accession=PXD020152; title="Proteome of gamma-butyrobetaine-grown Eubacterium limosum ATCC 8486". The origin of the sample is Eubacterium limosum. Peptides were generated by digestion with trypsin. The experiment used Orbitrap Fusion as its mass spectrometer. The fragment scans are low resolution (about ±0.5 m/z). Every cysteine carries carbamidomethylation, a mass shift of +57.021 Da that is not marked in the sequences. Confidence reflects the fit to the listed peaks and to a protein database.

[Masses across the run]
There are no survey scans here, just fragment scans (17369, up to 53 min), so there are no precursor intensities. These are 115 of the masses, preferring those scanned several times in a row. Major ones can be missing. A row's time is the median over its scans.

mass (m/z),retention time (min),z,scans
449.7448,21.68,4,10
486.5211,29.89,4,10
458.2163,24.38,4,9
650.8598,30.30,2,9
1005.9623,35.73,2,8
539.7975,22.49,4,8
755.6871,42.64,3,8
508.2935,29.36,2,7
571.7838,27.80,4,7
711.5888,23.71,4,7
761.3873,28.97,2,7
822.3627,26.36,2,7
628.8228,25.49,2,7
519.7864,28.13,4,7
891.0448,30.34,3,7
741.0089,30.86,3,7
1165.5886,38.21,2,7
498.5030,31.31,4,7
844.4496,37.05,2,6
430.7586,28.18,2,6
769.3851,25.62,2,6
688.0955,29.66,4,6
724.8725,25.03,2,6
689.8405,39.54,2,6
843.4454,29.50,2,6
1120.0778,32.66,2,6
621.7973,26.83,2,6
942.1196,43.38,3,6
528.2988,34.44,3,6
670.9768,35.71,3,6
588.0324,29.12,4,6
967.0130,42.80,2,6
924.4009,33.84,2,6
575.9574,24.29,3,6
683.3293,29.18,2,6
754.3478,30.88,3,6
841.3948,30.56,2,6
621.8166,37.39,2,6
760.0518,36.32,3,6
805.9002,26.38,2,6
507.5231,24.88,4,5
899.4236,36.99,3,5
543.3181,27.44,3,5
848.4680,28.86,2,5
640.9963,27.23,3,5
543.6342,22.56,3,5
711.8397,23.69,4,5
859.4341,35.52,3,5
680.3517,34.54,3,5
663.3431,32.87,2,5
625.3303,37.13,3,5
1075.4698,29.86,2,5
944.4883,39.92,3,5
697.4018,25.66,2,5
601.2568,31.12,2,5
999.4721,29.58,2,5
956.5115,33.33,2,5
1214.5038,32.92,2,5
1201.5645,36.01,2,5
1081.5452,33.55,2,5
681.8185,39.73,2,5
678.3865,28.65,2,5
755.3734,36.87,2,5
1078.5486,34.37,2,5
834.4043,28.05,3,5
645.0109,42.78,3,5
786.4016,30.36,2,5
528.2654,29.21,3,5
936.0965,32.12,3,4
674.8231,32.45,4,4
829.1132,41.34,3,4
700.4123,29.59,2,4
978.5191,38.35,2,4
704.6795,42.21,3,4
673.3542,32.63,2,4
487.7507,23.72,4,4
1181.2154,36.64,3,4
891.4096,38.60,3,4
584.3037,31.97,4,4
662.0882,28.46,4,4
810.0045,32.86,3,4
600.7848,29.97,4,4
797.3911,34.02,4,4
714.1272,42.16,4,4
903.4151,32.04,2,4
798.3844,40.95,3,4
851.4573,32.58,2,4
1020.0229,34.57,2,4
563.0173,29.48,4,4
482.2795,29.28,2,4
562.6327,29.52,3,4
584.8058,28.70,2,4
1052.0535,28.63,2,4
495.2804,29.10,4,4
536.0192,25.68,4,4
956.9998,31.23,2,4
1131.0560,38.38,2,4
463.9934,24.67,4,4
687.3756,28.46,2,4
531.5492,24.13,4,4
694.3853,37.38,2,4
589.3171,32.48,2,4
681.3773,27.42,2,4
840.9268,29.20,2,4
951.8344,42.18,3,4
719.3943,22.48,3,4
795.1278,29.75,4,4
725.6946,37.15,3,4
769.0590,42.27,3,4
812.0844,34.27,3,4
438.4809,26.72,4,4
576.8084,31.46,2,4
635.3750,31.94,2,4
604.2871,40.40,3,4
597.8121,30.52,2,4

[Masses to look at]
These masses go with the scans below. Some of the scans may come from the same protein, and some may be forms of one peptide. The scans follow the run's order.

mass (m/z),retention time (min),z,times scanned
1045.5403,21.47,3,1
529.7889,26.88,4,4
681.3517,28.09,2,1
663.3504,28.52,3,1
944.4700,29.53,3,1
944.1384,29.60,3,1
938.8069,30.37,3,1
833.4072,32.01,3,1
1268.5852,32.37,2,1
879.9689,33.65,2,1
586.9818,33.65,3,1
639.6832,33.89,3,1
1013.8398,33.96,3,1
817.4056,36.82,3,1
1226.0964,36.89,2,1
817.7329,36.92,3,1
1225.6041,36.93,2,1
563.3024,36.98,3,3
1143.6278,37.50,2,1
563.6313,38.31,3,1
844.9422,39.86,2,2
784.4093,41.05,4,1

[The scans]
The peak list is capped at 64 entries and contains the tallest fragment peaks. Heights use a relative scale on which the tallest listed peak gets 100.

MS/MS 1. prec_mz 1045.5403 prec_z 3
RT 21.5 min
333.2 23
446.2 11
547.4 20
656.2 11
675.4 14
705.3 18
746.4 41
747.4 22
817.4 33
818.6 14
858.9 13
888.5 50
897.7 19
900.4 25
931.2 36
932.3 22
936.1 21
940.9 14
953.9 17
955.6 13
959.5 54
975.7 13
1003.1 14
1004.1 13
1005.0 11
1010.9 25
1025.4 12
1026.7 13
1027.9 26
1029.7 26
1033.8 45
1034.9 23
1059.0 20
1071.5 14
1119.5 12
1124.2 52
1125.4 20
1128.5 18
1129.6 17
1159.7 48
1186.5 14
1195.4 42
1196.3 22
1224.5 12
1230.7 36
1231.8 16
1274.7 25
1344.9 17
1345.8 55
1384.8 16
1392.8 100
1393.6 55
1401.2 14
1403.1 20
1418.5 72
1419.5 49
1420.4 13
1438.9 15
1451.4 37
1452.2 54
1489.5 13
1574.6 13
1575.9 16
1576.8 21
First choice: QIAPNYGFEVEAVGVTNASEVAAAAQTLVSK
Match probability: 99%
Annotated peaks: [(333.2, "y3 +VSK"), (547.4, "y5 +TL"), (675.4, "y6 +Q"), (746.4, "y7 +A"), (817.4, "y8 +A"), (888.5, "y9 +A"), (959.5, "y10 +A"), (1274.7, "y13 +SEV"), (1345.8, "y14 +A"), (858.9, "y18++"), (1119.5, "b10"), (1574.6, "b15"), (931.2, "b18++ +TNA"), (1124.2, "b22++"), (1159.7, "b23++ +A"), (1195.4, "b24++ +A"), (1230.7, "b25++ +A"), (1451.4, "b29++"), (1392.8, "b28-H2O++"), (446.2, "y4 or b8++"), (747.4, "y7 isotope"), (818.6, "y8 isotope")]

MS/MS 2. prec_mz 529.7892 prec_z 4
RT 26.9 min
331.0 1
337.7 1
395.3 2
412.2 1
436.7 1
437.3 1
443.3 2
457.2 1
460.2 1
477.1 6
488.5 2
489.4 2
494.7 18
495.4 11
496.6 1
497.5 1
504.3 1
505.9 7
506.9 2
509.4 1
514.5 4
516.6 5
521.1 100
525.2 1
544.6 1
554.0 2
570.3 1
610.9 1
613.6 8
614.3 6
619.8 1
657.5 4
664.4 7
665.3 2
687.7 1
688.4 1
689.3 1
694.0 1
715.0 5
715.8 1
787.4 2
First choice: none found

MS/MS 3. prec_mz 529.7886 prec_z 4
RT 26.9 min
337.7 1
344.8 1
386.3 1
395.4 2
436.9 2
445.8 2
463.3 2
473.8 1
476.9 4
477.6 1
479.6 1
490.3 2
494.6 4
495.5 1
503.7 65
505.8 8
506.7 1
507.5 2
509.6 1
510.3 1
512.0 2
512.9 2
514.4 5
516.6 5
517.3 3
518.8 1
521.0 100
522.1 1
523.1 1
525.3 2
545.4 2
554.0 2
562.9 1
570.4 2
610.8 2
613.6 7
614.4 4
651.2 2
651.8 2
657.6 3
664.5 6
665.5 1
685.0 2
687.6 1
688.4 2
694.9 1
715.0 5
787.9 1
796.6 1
First choice: none found

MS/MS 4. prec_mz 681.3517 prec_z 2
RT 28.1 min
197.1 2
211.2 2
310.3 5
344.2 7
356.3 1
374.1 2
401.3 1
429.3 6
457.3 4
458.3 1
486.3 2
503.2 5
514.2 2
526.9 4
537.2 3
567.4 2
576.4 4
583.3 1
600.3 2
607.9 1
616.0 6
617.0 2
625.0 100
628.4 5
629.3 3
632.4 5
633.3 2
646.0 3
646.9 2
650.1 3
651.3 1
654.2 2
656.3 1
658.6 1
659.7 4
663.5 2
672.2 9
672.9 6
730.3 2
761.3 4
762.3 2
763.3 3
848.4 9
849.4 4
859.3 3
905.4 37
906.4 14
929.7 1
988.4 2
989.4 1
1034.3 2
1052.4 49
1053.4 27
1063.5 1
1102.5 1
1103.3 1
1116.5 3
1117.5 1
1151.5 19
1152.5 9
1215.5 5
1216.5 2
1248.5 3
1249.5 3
First choice: IPVFGSEEEQVK
Match probability: 99%
Annotated peaks: [(503.2, "y4"), (632.4, "y5 +E"), (761.3, "y6 +E"), (848.4, "y7 +S"), (905.4, "y8 +G"), (1052.4, "y9 +F"), (526.9, "y9++"), (1151.5, "y10 +V"), (576.4, "y10++"), (1248.5, "y11 +P"), (625.0, "y11++"), (211.2, "b2 +IP"), (310.3, "b3 +V"), (457.3, "b4 +F"), (514.2, "b5 +G"), (859.3, "b8 +SEE"), (988.4, "b9 +E"), (1116.5, "b10 +Q"), (1215.5, "b11 +V"), (429.3, "a4"), (672.2, "prec-H2O++"), (458.3, "b4 isotope"), (633.3, "y5 isotope"), (762.3, "y6 isotope"), (849.4, "y7 isotope"), (906.4, "y8 isotope"), (989.4, "b9 isotope"), (1053.4, "y9 isotope"), (1117.5, "b10 isotope"), (1152.5, "y10 isotope"), (1216.5, "b11 isotope"), (1249.5, "y11 isotope")]

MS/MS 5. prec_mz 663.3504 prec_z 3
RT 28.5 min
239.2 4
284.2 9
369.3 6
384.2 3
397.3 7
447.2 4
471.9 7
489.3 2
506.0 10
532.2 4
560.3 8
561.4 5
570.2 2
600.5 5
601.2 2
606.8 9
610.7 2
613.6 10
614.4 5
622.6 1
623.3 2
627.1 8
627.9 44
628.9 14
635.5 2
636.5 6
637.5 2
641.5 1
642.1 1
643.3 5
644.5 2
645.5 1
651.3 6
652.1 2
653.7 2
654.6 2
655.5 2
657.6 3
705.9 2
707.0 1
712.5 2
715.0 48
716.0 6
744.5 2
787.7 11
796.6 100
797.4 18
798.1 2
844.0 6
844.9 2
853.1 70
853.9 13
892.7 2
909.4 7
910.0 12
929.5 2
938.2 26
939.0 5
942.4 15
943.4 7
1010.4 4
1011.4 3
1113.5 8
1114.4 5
First choice: IGILYTTSEPNSVSHLEK
Match probability: 99%
Annotated peaks: [(1010.4, "y9"), (506.0, "y9++"), (570.2, "y10++ +E"), (715.0, "y13++ +TTS"), (796.6, "y14++ +Y"), (853.1, "y15++ +L"), (909.4, "y16++ +I"), (606.8, "y16+++"), (938.2, "y17++ +G"), (284.2, "b3 +IGI"), (397.3, "b4 +L"), (560.3, "b5 +Y"), (643.3, "b6-H2O"), (613.6, "y11++ or y5"), (787.7, "y14-H2O++ or y14-NH3++"), (657.6, "prec-H2O+++"), (644.5, "b6-H2O isotope")]

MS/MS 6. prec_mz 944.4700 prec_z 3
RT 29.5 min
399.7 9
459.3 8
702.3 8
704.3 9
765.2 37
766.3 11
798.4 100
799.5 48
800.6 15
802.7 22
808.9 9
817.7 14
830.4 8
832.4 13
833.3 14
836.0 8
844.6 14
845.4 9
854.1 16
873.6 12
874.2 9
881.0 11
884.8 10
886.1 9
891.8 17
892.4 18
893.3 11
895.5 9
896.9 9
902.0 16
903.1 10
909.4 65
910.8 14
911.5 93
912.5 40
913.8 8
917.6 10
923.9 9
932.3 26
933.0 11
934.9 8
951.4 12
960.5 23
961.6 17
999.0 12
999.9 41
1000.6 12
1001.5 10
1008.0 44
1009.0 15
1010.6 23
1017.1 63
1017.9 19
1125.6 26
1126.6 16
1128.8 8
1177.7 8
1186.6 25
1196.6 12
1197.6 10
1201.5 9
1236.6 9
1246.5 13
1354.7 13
First choice: IVQSM[Oxidation]EKPGDNCTGTADVLPLEAQIK isolated at M+1
Match probability: 90%
Annotated peaks: [(459.3, "y4"), (798.4, "y7 +PLE"), (911.5, "y8 +L"), (1010.6, "y9 +V"), (1125.6, "y10 +D"), (1196.6, "y11 +A"), (1354.7, "y13 +GT"), (999.9, "y19++"), (1128.8, "y21++ +EK"), (873.6, "y24+++ +QSM[Oxidation]"), (704.3, "b6"), (832.4, "b7 +K"), (817.7, "b15++"), (910.8, "b17++ +AD"), (960.5, "b18++ +V"), (1017.1, "b19++ +L"), (1186.6, "b22++ +PLE"), (902.0, "b17-H2O++"), (1008.0, "b19-H2O++"), (1177.7, "b22-H2O++"), (808.9, "b15-H2O++ or y15++"), (951.4, "y18++ or b18-H2O++"), (799.5, "y7 isotope"), (912.5, "y8 isotope"), (1126.6, "y10 isotope"), (1197.6, "y11 isotope")]

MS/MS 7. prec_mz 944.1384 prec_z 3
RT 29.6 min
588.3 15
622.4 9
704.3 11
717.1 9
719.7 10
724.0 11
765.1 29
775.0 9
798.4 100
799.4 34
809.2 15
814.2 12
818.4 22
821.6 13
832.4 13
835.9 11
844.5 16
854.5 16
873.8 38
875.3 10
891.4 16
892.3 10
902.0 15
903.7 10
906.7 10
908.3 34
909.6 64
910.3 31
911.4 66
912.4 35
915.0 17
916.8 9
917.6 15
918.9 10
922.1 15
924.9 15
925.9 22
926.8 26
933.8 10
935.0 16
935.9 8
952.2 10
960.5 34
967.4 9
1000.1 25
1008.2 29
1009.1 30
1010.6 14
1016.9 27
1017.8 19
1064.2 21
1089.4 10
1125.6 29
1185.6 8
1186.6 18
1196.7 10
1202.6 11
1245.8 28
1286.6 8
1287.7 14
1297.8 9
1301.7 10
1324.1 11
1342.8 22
First choice: IVQSM[Oxidation]EKPGDNCTGTADVLPLEAQIK
Match probability: 99%
Annotated peaks: [(588.3, "y5"), (798.4, "y7 +PL"), (1010.6, "y9 +VL"), (1125.6, "y10 +D"), (1196.7, "y11 +A"), (1297.8, "y12 +T"), (1000.1, "y19++"), (1064.2, "y20++ +K"), (1245.8, "y23++ +SM[Oxidation]E"), (873.8, "y24+++ +Q"), (704.3, "b6"), (832.4, "b7 +K"), (960.5, "b18++"), (1016.9, "b19++ +L"), (1186.6, "b22++ +PLE"), (1342.8, "b25++ +AQI"), (799.4, "y7 isotope")]

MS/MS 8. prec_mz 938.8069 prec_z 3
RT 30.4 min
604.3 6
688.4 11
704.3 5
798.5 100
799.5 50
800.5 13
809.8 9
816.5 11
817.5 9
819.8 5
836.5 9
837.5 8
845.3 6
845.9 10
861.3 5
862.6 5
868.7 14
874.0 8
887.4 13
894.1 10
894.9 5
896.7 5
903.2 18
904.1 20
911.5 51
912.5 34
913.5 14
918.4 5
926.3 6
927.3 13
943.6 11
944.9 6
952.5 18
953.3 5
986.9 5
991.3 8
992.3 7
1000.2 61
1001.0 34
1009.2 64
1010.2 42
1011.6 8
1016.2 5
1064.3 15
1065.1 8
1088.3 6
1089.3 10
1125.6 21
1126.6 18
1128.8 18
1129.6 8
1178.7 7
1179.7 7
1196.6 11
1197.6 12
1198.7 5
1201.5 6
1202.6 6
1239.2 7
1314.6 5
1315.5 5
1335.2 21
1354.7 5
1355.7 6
Compared with scan 7, this peptide measures about 15.99 Da lighter. The peaks in common include that scan's y7, y10, y11, y19++ and y20++. Shifted by that mass, divided by the ion's charge: that scan's b6 to 688.4, b7 to 816.5, b19++ to 1009.2.
First choice: IVQSMEKPGDNCTGTADVLPLEAQIK
Match probability: 90%
Annotated peaks: [(798.5, "y7"), (911.5, "y8 +L"), (1125.6, "y10 +DV"), (1196.6, "y11 +A"), (1354.7, "y13 +GT"), (1000.2, "y19++"), (1064.3, "y20++ +K"), (1128.8, "y21++ +E"), (688.4, "b6"), (816.5, "b7 +K"), (809.8, "b15++"), (845.3, "b16++ +A"), (903.2, "b17++ +D"), (1009.2, "b19++ +VL"), (1179.7, "y11-NH3"), (836.5, "b16-H2O++"), (894.1, "b17-H2O++"), (943.6, "b18-H2O++"), (952.5, "b18++ or b9-H2O"), (799.5, "y7 isotope"), (912.5, "y8 isotope"), (1126.6, "y10 isotope")]

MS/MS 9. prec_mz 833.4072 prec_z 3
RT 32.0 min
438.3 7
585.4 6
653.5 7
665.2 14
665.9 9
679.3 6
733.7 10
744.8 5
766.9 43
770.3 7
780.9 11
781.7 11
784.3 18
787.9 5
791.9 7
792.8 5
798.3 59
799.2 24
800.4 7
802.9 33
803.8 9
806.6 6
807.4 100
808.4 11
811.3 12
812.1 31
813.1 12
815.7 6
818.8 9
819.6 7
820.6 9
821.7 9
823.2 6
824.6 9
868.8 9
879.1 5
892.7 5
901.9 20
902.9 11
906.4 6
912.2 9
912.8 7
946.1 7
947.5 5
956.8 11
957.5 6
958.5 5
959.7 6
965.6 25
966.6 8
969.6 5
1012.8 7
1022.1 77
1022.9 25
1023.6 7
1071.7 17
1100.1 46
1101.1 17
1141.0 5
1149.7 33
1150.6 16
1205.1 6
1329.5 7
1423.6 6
First choice: VTVGVIQYATHPSLDNCYEGFK
Match probability: 99%
Annotated peaks: [(1329.5, "y11"), (665.2, "y11++"), (784.3, "y13++ +TH"), (901.9, "y15++ +YA"), (965.6, "y16++ +Q"), (1022.1, "y17++ +I"), (1071.7, "y18++ +V"), (1100.1, "y19++ +G"), (1149.7, "y20++ +V"), (766.9, "y20+++"), (585.4, "b11++"), (438.3, "b5-H2O")]

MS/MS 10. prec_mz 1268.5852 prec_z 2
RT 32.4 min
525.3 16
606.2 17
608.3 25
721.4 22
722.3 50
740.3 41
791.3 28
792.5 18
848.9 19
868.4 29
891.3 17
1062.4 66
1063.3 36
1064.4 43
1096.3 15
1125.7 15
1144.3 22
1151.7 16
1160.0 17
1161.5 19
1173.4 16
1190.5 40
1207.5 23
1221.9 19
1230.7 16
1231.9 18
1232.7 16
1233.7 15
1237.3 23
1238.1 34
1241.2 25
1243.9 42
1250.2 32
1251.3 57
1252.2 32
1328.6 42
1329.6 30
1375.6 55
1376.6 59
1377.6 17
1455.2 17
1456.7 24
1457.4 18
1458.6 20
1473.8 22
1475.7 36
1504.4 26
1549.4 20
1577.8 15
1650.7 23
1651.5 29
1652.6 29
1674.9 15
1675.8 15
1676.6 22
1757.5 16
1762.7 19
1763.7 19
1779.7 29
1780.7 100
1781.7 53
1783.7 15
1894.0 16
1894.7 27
First choice: EGENLTIEFQNAQGDVANADMAAK
Match probability: 90%
Annotated peaks: [(606.2, "y6"), (791.3, "y8 +AN"), (1062.4, "y11 +GDV"), (1190.5, "y12 +Q"), (1375.6, "y14 +NA"), (1650.7, "y16 +FQ"), (1779.7, "y17 +E"), (1161.5, "b10"), (1173.4, "y12-NH3"), (1762.7, "y17-NH3"), (525.3, "b5-H2O"), (740.3, "b7-NH3"), (868.4, "b8-H2O"), (1328.6, "b12-H2O"), (1456.7, "b13-H2O"), (1063.3, "y11 isotope"), (1376.6, "y14 isotope"), (1651.5, "y16 isotope"), (1763.7, "y17-NH3 isotope")]

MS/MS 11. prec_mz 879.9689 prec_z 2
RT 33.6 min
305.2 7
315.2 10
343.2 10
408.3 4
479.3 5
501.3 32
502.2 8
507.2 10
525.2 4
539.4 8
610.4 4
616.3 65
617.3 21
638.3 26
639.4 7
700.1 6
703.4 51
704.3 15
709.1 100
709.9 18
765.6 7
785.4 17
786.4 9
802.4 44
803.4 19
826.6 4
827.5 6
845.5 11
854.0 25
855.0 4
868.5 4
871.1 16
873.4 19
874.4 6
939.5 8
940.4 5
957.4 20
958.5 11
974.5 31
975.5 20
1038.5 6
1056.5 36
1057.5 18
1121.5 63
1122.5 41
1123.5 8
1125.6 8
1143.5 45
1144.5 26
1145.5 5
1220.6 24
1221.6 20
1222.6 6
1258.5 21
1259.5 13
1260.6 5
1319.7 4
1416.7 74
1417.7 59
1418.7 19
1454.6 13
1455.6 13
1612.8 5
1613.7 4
First choice: GGDIPVVFTAVSDPVSAK
Match probability: 99%
Annotated peaks: [(305.2, "y3 +SAK"), (501.3, "y5 +PV"), (616.3, "y6 +D"), (703.4, "y7 +S"), (802.4, "y8 +V"), (873.4, "y9 +A"), (974.5, "y10 +T"), (1121.5, "y11 +F"), (1220.6, "y12 +V"), (1319.7, "y13 +V"), (1416.7, "y14 +P"), (709.1, "y14++"), (765.6, "y15++ +I"), (343.2, "b4"), (539.4, "b6 +PV"), (638.3, "b7 +V"), (785.4, "b8 +F"), (957.4, "b10 +TA"), (1056.5, "b11 +V"), (1143.5, "b12 +S"), (1258.5, "b13 +D"), (1454.6, "b15 +PV"), (1612.8, "b17 +SA"), (868.5, "b9-H2O"), (939.5, "b10-H2O"), (1038.5, "b11-H2O"), (1125.6, "b12-H2O"), (315.2, "a4"), (610.4, "a7"), (871.1, "prec-H2O++"), (502.2, "y5 isotope"), (617.3, "y6 isotope"), (639.4, "b7 isotope"), (704.3, "y7 isotope"), (786.4, "b8 isotope"), (803.4, "y8 isotope"), (874.4, "y9 isotope"), (958.5, "b10 isotope"), (975.5, "y10 isotope"), (1057.5, "b11 isotope"), (1122.5, "y11 isotope"), (1144.5, "b12 isotope"), (1221.6, "y12 isotope"), (1259.5, "b13 isotope"), (1417.7, "y14 isotope"), (1455.6, "b15 isotope"), (1613.7, "b17 isotope")]

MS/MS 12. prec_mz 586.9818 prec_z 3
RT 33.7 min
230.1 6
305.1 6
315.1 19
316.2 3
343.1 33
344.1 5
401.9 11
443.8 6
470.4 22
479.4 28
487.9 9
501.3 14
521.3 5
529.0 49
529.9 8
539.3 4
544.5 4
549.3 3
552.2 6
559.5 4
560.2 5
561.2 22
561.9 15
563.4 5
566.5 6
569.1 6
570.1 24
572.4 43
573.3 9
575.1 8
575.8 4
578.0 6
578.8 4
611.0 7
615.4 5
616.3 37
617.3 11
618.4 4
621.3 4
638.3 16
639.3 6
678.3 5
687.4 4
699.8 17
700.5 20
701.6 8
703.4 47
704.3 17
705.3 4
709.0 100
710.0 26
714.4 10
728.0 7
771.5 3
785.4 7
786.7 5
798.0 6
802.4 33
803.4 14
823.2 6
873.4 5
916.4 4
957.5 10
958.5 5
Same neutral mass as scan 11, in a different charge state and at about the same time. Shared peaks include scan 11's b10, y3, y5, y6, y7, y8, y9 and y14++.
First choice: GGDIPVVFTAVSDPVSAK
Match probability: 99%
Annotated peaks: [(305.1, "y3 +SAK"), (501.3, "y5 +PV"), (616.3, "y6 +D"), (703.4, "y7 +S"), (802.4, "y8 +V"), (401.9, "y8++"), (873.4, "y9 +A"), (487.9, "y10++ +T"), (561.2, "y11++ +F"), (709.0, "y14++ +PVV"), (823.2, "y16++ +DI"), (230.1, "b3 +GGD"), (343.1, "b4 +I"), (539.3, "b6 +PV"), (638.3, "b7 +V"), (443.8, "b9++ +FT"), (957.5, "b10 +A"), (479.4, "b10++"), (529.0, "b11++ +V"), (572.4, "b12++ +S"), (678.3, "b14++ +DP"), (728.0, "b15++ +V"), (771.5, "b16++ +S"), (699.8, "y14-H2O++"), (521.3, "b6-H2O"), (470.4, "b10-H2O++"), (315.1, "a4"), (617.3, "y6 isotope"), (639.3, "b7 isotope"), (704.3, "y7 isotope"), (803.4, "y8 isotope"), (958.5, "b10 isotope")]

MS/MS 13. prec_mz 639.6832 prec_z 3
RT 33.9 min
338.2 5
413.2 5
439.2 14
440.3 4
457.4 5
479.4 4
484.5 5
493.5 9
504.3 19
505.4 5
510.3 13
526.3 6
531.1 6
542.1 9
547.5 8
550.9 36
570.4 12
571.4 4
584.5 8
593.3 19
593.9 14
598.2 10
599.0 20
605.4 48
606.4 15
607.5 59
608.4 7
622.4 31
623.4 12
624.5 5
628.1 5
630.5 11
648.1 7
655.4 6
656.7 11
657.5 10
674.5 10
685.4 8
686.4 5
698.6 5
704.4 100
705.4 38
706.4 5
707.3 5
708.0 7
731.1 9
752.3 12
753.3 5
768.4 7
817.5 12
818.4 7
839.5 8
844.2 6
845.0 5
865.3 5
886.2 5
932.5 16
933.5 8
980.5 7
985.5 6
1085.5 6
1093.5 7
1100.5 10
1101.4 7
First choice: TKNLLDDGQDIVTPLFK
Match probability: 99%
Annotated peaks: [(504.3, "y4"), (605.4, "y5 +T"), (704.4, "y6 +V"), (817.5, "y7 +I"), (932.5, "y8 +D"), (674.5, "y12++"), (731.1, "y13++ +L"), (457.4, "b4"), (570.4, "b5 +L"), (685.4, "b6 +D"), (985.5, "b9 +DGQ"), (493.5, "b9++"), (1100.5, "b10 +D"), (550.9, "b10++"), (607.5, "b11++ +I"), (656.7, "b12++ +V"), (886.2, "b16++"), (439.2, "b4-H2O"), (839.5, "b8-H2O"), (505.4, "y4 isotope"), (571.4, "b5 isotope"), (606.4, "y5 isotope"), (705.4, "y6 isotope"), (818.4, "y7 isotope"), (933.5, "y8 isotope"), (1101.4, "b10 isotope")]

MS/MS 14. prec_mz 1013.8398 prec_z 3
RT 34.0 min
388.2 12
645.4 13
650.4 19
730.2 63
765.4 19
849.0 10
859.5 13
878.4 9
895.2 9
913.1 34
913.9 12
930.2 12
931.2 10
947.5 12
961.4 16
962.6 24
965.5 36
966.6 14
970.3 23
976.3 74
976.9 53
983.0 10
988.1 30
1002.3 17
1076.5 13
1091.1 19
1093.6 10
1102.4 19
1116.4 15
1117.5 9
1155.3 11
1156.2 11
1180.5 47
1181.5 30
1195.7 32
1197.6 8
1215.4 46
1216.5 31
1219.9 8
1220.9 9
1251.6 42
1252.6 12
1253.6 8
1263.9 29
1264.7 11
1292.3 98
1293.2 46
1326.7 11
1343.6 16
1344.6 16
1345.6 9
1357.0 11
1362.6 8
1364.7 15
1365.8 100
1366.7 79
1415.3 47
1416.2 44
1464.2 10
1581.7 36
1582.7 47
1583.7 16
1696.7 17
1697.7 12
Relative to scan 4, this peptide measures about 1677.81 Da heavier. The peaks in common include scan 4's b8, b10 and b11. Shifted by that mass, divided by the ion's charge: scan 4's y9++ to 1365.8 (y25++ here), y10++ to 1415.3 (y26++ here), y11++ to 1464.2 (y27++ here).
First choice: IPVFGSEEEQVKN[Deamidated]GCLASQSIDYVALGK
Match probability: 95%
Annotated peaks: [(388.2, "y4"), (650.4, "y6 +YV"), (765.4, "y7 +D"), (878.4, "y8 +I"), (965.5, "y9 +S"), (1093.6, "y10 +Q"), (1180.5, "y11 +S"), (1251.6, "y12 +A"), (1364.7, "y13 +L"), (1581.7, "y15 +GC"), (1696.7, "y16 +N[Deamidated]"), (849.0, "y16++"), (913.1, "y17++ +K"), (962.6, "y18++ +V"), (1091.1, "y20++ +EQ"), (1155.3, "y21++ +E"), (1219.9, "y22++ +E"), (1263.9, "y23++ +S"), (1292.3, "y24++ +G"), (1365.8, "y25++ +F"), (1415.3, "y26++ +V"), (1464.2, "y27++ +P"), (976.3, "y27+++"), (859.5, "b8"), (1116.4, "b10 +EQ"), (1215.4, "b11 +V"), (1343.6, "b12 +K"), (895.2, "b16++"), (1195.7, "b22++"), (1326.7, "b24++ +YV"), (1362.6, "b25++ +A"), (947.5, "y9-H2O"), (1076.5, "y10-NH3"), (730.2, "b7 or b13++"), (970.3, "b9-H2O or y27-H2O+++"), (966.6, "y9 isotope"), (1117.5, "b10 isotope"), (1181.5, "y11 isotope"), (1216.5, "b11 isotope"), (1252.6, "y12 isotope"), (1344.6, "b12 isotope"), (1697.7, "y16 isotope")]

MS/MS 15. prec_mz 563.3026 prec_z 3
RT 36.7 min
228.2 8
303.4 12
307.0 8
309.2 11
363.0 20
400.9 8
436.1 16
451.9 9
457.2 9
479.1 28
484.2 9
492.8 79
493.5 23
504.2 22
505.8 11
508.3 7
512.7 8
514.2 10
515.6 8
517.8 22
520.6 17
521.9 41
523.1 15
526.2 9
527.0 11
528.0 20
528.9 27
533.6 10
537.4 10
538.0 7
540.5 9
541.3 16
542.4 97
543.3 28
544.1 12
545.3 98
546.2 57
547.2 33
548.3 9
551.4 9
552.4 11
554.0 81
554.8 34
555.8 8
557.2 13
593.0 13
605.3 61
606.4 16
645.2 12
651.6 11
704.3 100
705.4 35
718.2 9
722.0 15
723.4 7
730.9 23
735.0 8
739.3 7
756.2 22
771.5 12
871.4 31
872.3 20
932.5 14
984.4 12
Against scan 13, the neutral mass is about 229.14 Da lighter. Recurring here: that scan's y4, y5, y6, y8 and y13++. Shifted by that mass, divided by the ion's charge: scan 13's b4 to 228.2 (b2 here), b9 to 756.2 (b7 here), b10 to 871.4 (b8 here), b10++ to 436.1 (b8++ here), b11++ to 492.8 (b9++ here).
First choice: NLLDDGQDIVTPLFK
Match probability: 90%
Annotated peaks: [(504.2, "y4"), (605.3, "y5 +T"), (303.4, "y5++"), (704.3, "y6 +V"), (932.5, "y8 +DI"), (730.9, "y13++"), (228.2, "b2 +NL"), (756.2, "b7"), (871.4, "b8 +D"), (436.1, "b8++"), (984.4, "b9 +I"), (492.8, "b9++"), (542.4, "b10++ +V"), (593.0, "b11++ +T"), (771.5, "b14++ +PLF"), (739.3, "b7-NH3"), (606.4, "y5 isotope"), (705.4, "y6 isotope"), (872.3, "b8 isotope")]

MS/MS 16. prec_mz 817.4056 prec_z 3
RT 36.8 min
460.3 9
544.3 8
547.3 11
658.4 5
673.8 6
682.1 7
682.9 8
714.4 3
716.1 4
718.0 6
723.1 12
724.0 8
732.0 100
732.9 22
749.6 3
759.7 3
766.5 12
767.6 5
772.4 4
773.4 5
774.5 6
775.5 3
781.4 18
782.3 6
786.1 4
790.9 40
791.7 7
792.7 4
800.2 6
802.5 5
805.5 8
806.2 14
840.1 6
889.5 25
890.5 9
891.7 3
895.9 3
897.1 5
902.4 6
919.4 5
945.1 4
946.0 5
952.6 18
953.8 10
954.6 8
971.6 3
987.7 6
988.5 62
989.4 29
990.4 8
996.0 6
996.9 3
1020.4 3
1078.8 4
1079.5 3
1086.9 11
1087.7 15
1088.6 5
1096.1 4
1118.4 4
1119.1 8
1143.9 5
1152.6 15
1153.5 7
First choice: GVNCINNFTDNNVVDNLSTVLK
Match probability: 99%
Annotated peaks: [(460.3, "y4"), (547.3, "y5 +S"), (774.5, "y7 +NL"), (889.5, "y8 +D"), (988.5, "y9 +V"), (1087.7, "y10 +V"), (766.5, "y14++"), (840.1, "y15++ +F"), (897.1, "y16++ +N"), (919.4, "b8"), (1020.4, "b9 +T"), (732.0, "b13++"), (781.4, "b14++ +V"), (952.6, "b17++ +DNL"), (1152.6, "b21++"), (971.6, "y9-NH3"), (902.4, "b8-NH3"), (544.3, "b5 or y10++"), (775.5, "y7 isotope"), (890.5, "y8 isotope"), (989.4, "y9 isotope"), (1088.6, "y10 isotope")]

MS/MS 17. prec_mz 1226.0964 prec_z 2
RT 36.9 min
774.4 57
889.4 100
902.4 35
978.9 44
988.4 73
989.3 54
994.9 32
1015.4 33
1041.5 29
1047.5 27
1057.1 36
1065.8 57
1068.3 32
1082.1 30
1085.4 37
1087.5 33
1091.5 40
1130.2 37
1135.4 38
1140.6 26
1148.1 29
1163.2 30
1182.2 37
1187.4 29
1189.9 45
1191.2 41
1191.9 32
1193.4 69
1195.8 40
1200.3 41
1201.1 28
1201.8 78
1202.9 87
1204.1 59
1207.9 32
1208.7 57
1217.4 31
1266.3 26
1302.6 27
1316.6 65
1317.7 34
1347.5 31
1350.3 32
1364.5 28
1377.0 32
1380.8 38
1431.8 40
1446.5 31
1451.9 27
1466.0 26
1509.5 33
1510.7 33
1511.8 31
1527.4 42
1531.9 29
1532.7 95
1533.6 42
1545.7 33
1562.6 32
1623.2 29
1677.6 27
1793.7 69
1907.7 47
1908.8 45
Relative to scan 16, the neutral mass is about 0.98 Da heavier. The peaks in common include that scan's y7, y8, y9 and y10.
First choice: GVNCINNFTDN[Deamidated]NVVDNLSTVLK
Match probability: 55%
Next best: GVNCINNFTDNN[Deamidated]VVDNLSTVLK 45%
Localization is not certain.
Annotated peaks, taking the likeliest candidate: [(774.4, "y7"), (889.4, "y8 +D"), (988.4, "y9 +V"), (1087.5, "y10 +V"), (1201.8, "y11 +N"), (1316.6, "y12 +N[Deamidated]"), (1431.8, "y13 +D"), (1532.7, "y14 +T"), (1793.7, "y16 +NF"), (1907.7, "y17 +N"), (1148.1, "y20++ +NCI"), (1135.4, "b10"), (1364.5, "b12 +N[Deamidated]N"), (1562.6, "b14 +VV"), (1677.6, "b15 +D"), (1217.4, "prec-H2O++"), (989.3, "y9 isotope"), (1317.7, "y12 isotope"), (1533.6, "y14 isotope"), (1908.8, "y17 isotope")]

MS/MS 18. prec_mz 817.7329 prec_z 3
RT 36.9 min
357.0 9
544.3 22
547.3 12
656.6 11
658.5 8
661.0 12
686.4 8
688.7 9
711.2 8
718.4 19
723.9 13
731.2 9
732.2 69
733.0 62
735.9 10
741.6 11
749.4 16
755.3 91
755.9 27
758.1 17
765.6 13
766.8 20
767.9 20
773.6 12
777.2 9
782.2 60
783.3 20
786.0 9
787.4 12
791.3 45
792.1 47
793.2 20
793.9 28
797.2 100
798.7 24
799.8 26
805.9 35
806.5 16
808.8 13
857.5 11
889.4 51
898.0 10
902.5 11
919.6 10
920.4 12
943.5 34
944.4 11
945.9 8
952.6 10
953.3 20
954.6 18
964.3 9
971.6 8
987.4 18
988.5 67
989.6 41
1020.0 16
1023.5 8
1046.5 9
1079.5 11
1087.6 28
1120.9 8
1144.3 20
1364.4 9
First choice: GVNCINNFTDN[Deamidated]NVVDNLSTVLK
Match probability: 25%
Next best: GVNCINN[Deamidated]FTDNNVVDNLSTVLK 25%; GVNCINNFTDNN[Deamidated]VVDNLSTVLK 15%; GVNCIN[Deamidated]NFTDNNVVDNLSTVLK 15%
Localization is not certain.
Annotated peaks, taking the likeliest candidate: [(547.3, "y5"), (889.4, "y8 +DNL"), (988.5, "y9 +V"), (1087.6, "y10 +V"), (766.8, "y14++"), (919.6, "b8"), (1364.4, "b12"), (732.2, "b13++ +V"), (782.2, "b14++ +V"), (953.3, "b17++ +DNL"), (755.3, "b7-NH3"), (544.3, "b5 or y10++"), (989.6, "y9 isotope")]

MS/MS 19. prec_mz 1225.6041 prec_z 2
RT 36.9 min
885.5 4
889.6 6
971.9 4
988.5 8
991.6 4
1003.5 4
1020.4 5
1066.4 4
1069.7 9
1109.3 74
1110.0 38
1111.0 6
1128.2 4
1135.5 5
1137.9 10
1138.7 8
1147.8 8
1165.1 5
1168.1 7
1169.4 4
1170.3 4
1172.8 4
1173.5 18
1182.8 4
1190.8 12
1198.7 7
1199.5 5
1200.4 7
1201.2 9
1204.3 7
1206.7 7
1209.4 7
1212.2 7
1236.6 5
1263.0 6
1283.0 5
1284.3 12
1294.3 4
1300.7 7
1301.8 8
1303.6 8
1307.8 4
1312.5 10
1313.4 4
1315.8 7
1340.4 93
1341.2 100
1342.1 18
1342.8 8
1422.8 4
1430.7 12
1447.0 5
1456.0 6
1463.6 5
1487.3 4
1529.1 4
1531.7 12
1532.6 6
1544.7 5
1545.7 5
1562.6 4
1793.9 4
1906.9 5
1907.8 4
Same neutral mass as scan 16, at another charge and at about the same time. Shared peaks include that scan's b9, y8 and y9.
First choice: GVNCINNFTDNNVVDNLSTVLK
Match probability: 90%
Annotated peaks: [(889.6, "y8"), (988.5, "y9 +V"), (1315.8, "y12 +NNV"), (1430.7, "y13 +D"), (1531.7, "y14 +T"), (1906.9, "y17 +NNF"), (1147.8, "y20++ +NCI"), (1020.4, "b9"), (1135.5, "b10 +D"), (1069.7, "y10-H2O"), (1003.5, "b9-NH3"), (1544.7, "b14-NH3"), (1532.6, "y14 isotope"), (1545.7, "b14-NH3 isotope"), (1907.8, "y17 isotope")]

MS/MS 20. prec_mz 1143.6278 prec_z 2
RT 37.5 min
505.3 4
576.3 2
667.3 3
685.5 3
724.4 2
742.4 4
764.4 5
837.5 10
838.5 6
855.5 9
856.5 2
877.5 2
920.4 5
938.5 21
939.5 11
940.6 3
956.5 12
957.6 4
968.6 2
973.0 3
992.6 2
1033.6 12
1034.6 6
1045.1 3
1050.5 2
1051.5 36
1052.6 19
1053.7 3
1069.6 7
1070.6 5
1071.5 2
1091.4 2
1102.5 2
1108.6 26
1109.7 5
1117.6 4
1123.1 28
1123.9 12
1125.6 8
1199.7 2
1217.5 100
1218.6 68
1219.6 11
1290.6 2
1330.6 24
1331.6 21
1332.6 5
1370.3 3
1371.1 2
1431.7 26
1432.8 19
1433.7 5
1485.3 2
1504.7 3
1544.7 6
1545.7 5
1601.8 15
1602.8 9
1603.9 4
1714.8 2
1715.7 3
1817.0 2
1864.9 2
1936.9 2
First choice: EVLETLGLTLPQDLSTATAVSK
Match probability: 99%
Annotated peaks: [(505.3, "y5"), (576.3, "y6 +A"), (764.4, "y8 +ST"), (877.5, "y9 +L"), (992.6, "y10 +D"), (1217.5, "y12 +PQ"), (1330.6, "y13 +L"), (1431.7, "y14 +T"), (1544.7, "y15 +L"), (1601.8, "y16 +G"), (1714.8, "y17 +L"), (973.0, "y19++ +ET"), (742.4, "b7"), (855.5, "b8 +L"), (956.5, "b9 +T"), (1069.6, "b10 +L"), (1102.5, "y11-H2O"), (667.3, "b6-H2O"), (724.4, "b7-H2O"), (837.5, "b8-H2O"), (938.5, "b9-H2O"), (1051.5, "b10-H2O"), (1504.7, "b14-H2O"), (1864.9, "b18-H2O"), (1936.9, "b19-NH3"), (838.5, "b8-H2O isotope"), (856.5, "b8 isotope"), (939.5, "b9-H2O isotope"), (957.6, "b9 isotope"), (1052.6, "b10-H2O isotope"), (1070.6, "b10 isotope"), (1218.6, "y12 isotope"), (1331.6, "y13 isotope"), (1432.8, "y14 isotope"), (1545.7, "y15 isotope"), (1602.8, "y16 isotope"), (1715.7, "y17 isotope")]

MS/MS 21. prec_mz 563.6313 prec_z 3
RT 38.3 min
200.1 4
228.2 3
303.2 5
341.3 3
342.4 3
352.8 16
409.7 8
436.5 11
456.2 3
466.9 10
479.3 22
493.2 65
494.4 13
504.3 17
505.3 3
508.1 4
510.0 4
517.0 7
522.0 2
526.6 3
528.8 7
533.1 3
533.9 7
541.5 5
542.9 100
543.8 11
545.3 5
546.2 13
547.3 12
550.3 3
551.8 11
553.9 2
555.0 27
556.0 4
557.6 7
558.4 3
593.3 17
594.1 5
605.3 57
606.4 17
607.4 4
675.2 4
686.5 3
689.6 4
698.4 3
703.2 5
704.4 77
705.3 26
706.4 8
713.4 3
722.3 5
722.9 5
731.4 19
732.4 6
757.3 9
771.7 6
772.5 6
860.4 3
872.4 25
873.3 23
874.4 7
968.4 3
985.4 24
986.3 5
Against scan 15, the neutral mass is about 0.99 Da heavier. Shared peaks include that scan's b8++, b9++, b11++, y4, y5, y5++, y6 and y13++.
First choice: NLLDDGQ[Deamidated]DIVTPLFK
Match probability: 95%
Annotated peaks: [(504.3, "y4"), (605.3, "y5 +T"), (303.2, "y5++"), (704.4, "y6 +V"), (352.8, "y6++"), (409.7, "y7++ +I"), (466.9, "y8++ +D"), (731.4, "y13++"), (228.2, "b2 +NL"), (341.3, "b3 +L"), (456.2, "b4 +D"), (757.3, "b7 +DGQ[Deamidated]"), (872.4, "b8 +D"), (436.5, "b8++"), (985.4, "b9 +I"), (493.2, "b9++"), (542.9, "b10++ +V"), (593.3, "b11++ +T"), (698.4, "b13++ +PL"), (686.5, "y6-H2O"), (968.4, "b9-NH3"), (200.1, "a2"), (505.3, "y4 isotope"), (606.4, "y5 isotope"), (705.3, "y6 isotope"), (986.3, "b9 isotope")]

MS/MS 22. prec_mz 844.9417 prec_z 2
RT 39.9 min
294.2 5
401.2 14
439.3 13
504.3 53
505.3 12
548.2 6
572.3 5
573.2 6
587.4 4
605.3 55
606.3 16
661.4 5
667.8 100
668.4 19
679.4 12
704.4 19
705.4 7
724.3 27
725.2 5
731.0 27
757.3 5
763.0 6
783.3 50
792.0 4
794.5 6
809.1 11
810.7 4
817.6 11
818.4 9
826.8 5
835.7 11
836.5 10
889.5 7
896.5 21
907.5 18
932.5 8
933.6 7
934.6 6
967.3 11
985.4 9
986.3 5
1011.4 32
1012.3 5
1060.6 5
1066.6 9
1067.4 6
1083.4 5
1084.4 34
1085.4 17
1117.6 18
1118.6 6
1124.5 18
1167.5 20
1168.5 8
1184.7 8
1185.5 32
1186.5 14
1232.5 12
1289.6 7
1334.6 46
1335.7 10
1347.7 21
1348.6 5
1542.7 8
Same neutral mass as scan 21, in a different charge state, but 2 min later. A modification may sit on another residue here, which would move the fragments between the two sites. Shared peaks include scan 21's b7, b9, y4, y5, y6 and y13++.
First choice: N[Deamidated]LLDDGQDIVTPLFK
Match probability: 98%
Annotated peaks: [(294.2, "y2 +FK"), (504.3, "y4 +PL"), (605.3, "y5 +T"), (704.4, "y6 +V"), (817.6, "y7 +I"), (932.5, "y8 +D"), (1060.6, "y9 +Q"), (1117.6, "y10 +G"), (1232.5, "y11 +D"), (1347.7, "y12 +D"), (731.0, "y13++ +L"), (572.3, "b5"), (757.3, "b7 +GQ"), (985.4, "b9 +DI"), (1084.4, "b10 +V"), (1185.5, "b11 +T"), (1542.7, "b14 +PLF"), (587.4, "y5-H2O"), (439.3, "b4-H2O"), (967.3, "b9-H2O"), (1066.6, "b10-H2O"), (1167.5, "b11-H2O"), (505.3, "y4 isotope"), (606.3, "y5 isotope"), (705.4, "y6 isotope"), (986.3, "b9 isotope"), (1085.4, "b10 isotope"), (1118.6, "y10 isotope"), (1186.5, "b11 isotope"), (1348.6, "y12 isotope")]

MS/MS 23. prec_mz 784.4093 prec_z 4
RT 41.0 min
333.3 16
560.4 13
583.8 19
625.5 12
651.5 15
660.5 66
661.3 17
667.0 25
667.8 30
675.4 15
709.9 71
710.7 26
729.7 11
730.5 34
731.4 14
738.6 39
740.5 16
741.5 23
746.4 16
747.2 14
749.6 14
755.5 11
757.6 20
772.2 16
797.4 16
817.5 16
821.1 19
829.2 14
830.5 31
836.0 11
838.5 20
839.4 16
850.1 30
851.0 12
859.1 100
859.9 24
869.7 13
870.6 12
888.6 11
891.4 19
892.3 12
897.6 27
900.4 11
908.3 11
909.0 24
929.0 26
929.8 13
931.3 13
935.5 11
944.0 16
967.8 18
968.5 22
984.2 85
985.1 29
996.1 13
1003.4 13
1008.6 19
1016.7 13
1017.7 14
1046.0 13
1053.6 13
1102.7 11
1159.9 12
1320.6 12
The same neutral mass as scan 1, at another charge, but 20 min later. Recurring here: that scan's b18++, b23++, y3, y6, y7, y8, y9 and y18++.
First choice: QIAPNYGFEVEAVGVTNASEVAAAAQTLVSK
Match probability: 90%
Annotated peaks: [(333.3, "y3 +VSK"), (675.4, "y6 +QTL"), (746.4, "y7 +A"), (817.5, "y8 +A"), (888.6, "y9 +A"), (730.5, "y15++"), (830.5, "y17++ +VT"), (859.1, "y18++ +G"), (909.0, "y19++ +V"), (944.0, "y20++ +A"), (1008.6, "y21++ +E"), (891.4, "b8"), (660.5, "b12++"), (709.9, "b13++ +V"), (738.6, "b14++ +G"), (838.5, "b16++ +VT"), (931.3, "b18++ +NA"), (1159.9, "b23++"), (850.1, "y18-H2O++"), (1003.4, "b9-NH3"), (892.3, "b8 isotope")]

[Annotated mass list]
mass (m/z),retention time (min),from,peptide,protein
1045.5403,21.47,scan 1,QIAPNYGFEVEAVGVTNASEVAAAAQTLVSK,ABC transporter substrate-binding protein (A0ABT5URK3)
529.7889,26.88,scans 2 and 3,unlabelled,-
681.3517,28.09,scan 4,IPVFGSEEEQVK,ABC transporter substrate-binding protein (A0ABT5URK3)
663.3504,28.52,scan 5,IGILYTTSEPNSVSHLEK,ABC transporter substrate-binding protein (A0ABT5URK3)
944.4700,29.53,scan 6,IVQSM[Oxidation]EKPGDNCTGTADVLPLEAQIK isolated at M+1,ABC transporter substrate-binding protein (A0ABT5URK3)
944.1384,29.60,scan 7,IVQSM[Oxidation]EKPGDNCTGTADVLPLEAQIK,ABC transporter substrate-binding protein (A0ABT5URK3)
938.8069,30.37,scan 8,IVQSMEKPGDNCTGTADVLPLEAQIK,ABC transporter substrate-binding protein (A0ABT5URK3)
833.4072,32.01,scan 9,VTVGVIQYATHPSLDNCYEGFK,ABC transporter substrate-binding protein (A0ABT5URK3)
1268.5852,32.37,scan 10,EGENLTIEFQNAQGDVANADMAAK,ABC transporter substrate-binding protein (A0ABT5URK3)
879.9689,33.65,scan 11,GGDIPVVFTAVSDPVSAK,ABC transporter substrate-binding protein (A0ABT5URK3)
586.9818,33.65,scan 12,GGDIPVVFTAVSDPVSAK,ABC transporter substrate-binding protein (A0ABT5URK3)
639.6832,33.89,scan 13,TKNLLDDGQDIVTPLFK,DUF7973 domain-containing protein (A0ABT5USN8)
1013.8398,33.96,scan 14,IPVFGSEEEQVKN[Deamidated]GCLASQSIDYVALGK,ABC transporter substrate-binding protein (A0ABT5URK3)
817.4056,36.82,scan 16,GVNCINNFTDNNVVDNLSTVLK,ABC transporter substrate-binding protein (A0ABT5URK3)
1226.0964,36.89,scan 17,GVNCINNFTDN[Deamidated]NVVDNLSTVLK (site uncertain),ABC transporter substrate-binding protein (A0ABT5URK3)
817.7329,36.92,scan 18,GVNCINNFTDN[Deamidated]NVVDNLSTVLK (site uncertain),ABC transporter substrate-binding protein (A0ABT5URK3)
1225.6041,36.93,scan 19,GVNCINNFTDNNVVDNLSTVLK,ABC transporter substrate-binding protein (A0ABT5URK3)
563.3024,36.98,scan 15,NLLDDGQDIVTPLFK,DUF7973 domain-containing protein (A0ABT5USN8)
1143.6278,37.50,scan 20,EVLETLGLTLPQDLSTATAVSK,ABC transporter substrate-binding protein (A0ABT5URK3)
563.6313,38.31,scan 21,NLLDDGQ[Deamidated]DIVTPLFK,DUF7973 domain-containing protein (A0ABT5USN8)
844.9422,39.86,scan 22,N[Deamidated]LLDDGQDIVTPLFK,DUF7973 domain-containing protein (A0ABT5USN8)
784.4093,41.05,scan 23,QIAPNYGFEVEAVGVTNASEVAAAAQTLVSK,ABC transporter substrate-binding protein (A0ABT5URK3)

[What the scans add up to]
- Scans 1, 4, 5, 6, 7, 8, 9, 10, 11, 12, 14, 16, 17, 18, 19, 20 and 23: 10 peptides of ABC transporter substrate-binding protein (PTZ04_09450, A0ABT5URK3). These scans cover residues 38-59, 69-92, 119-162, 174-191, 194-246, 253-280 and 314-335 of its 335 residues.
- Scans 13, 15, 21 and 22: 2 peptides of DUF7973 domain-containing protein (PTZ04_17030, A0ABT5USN8). These scans cover residues 73-89 of its 313 residues.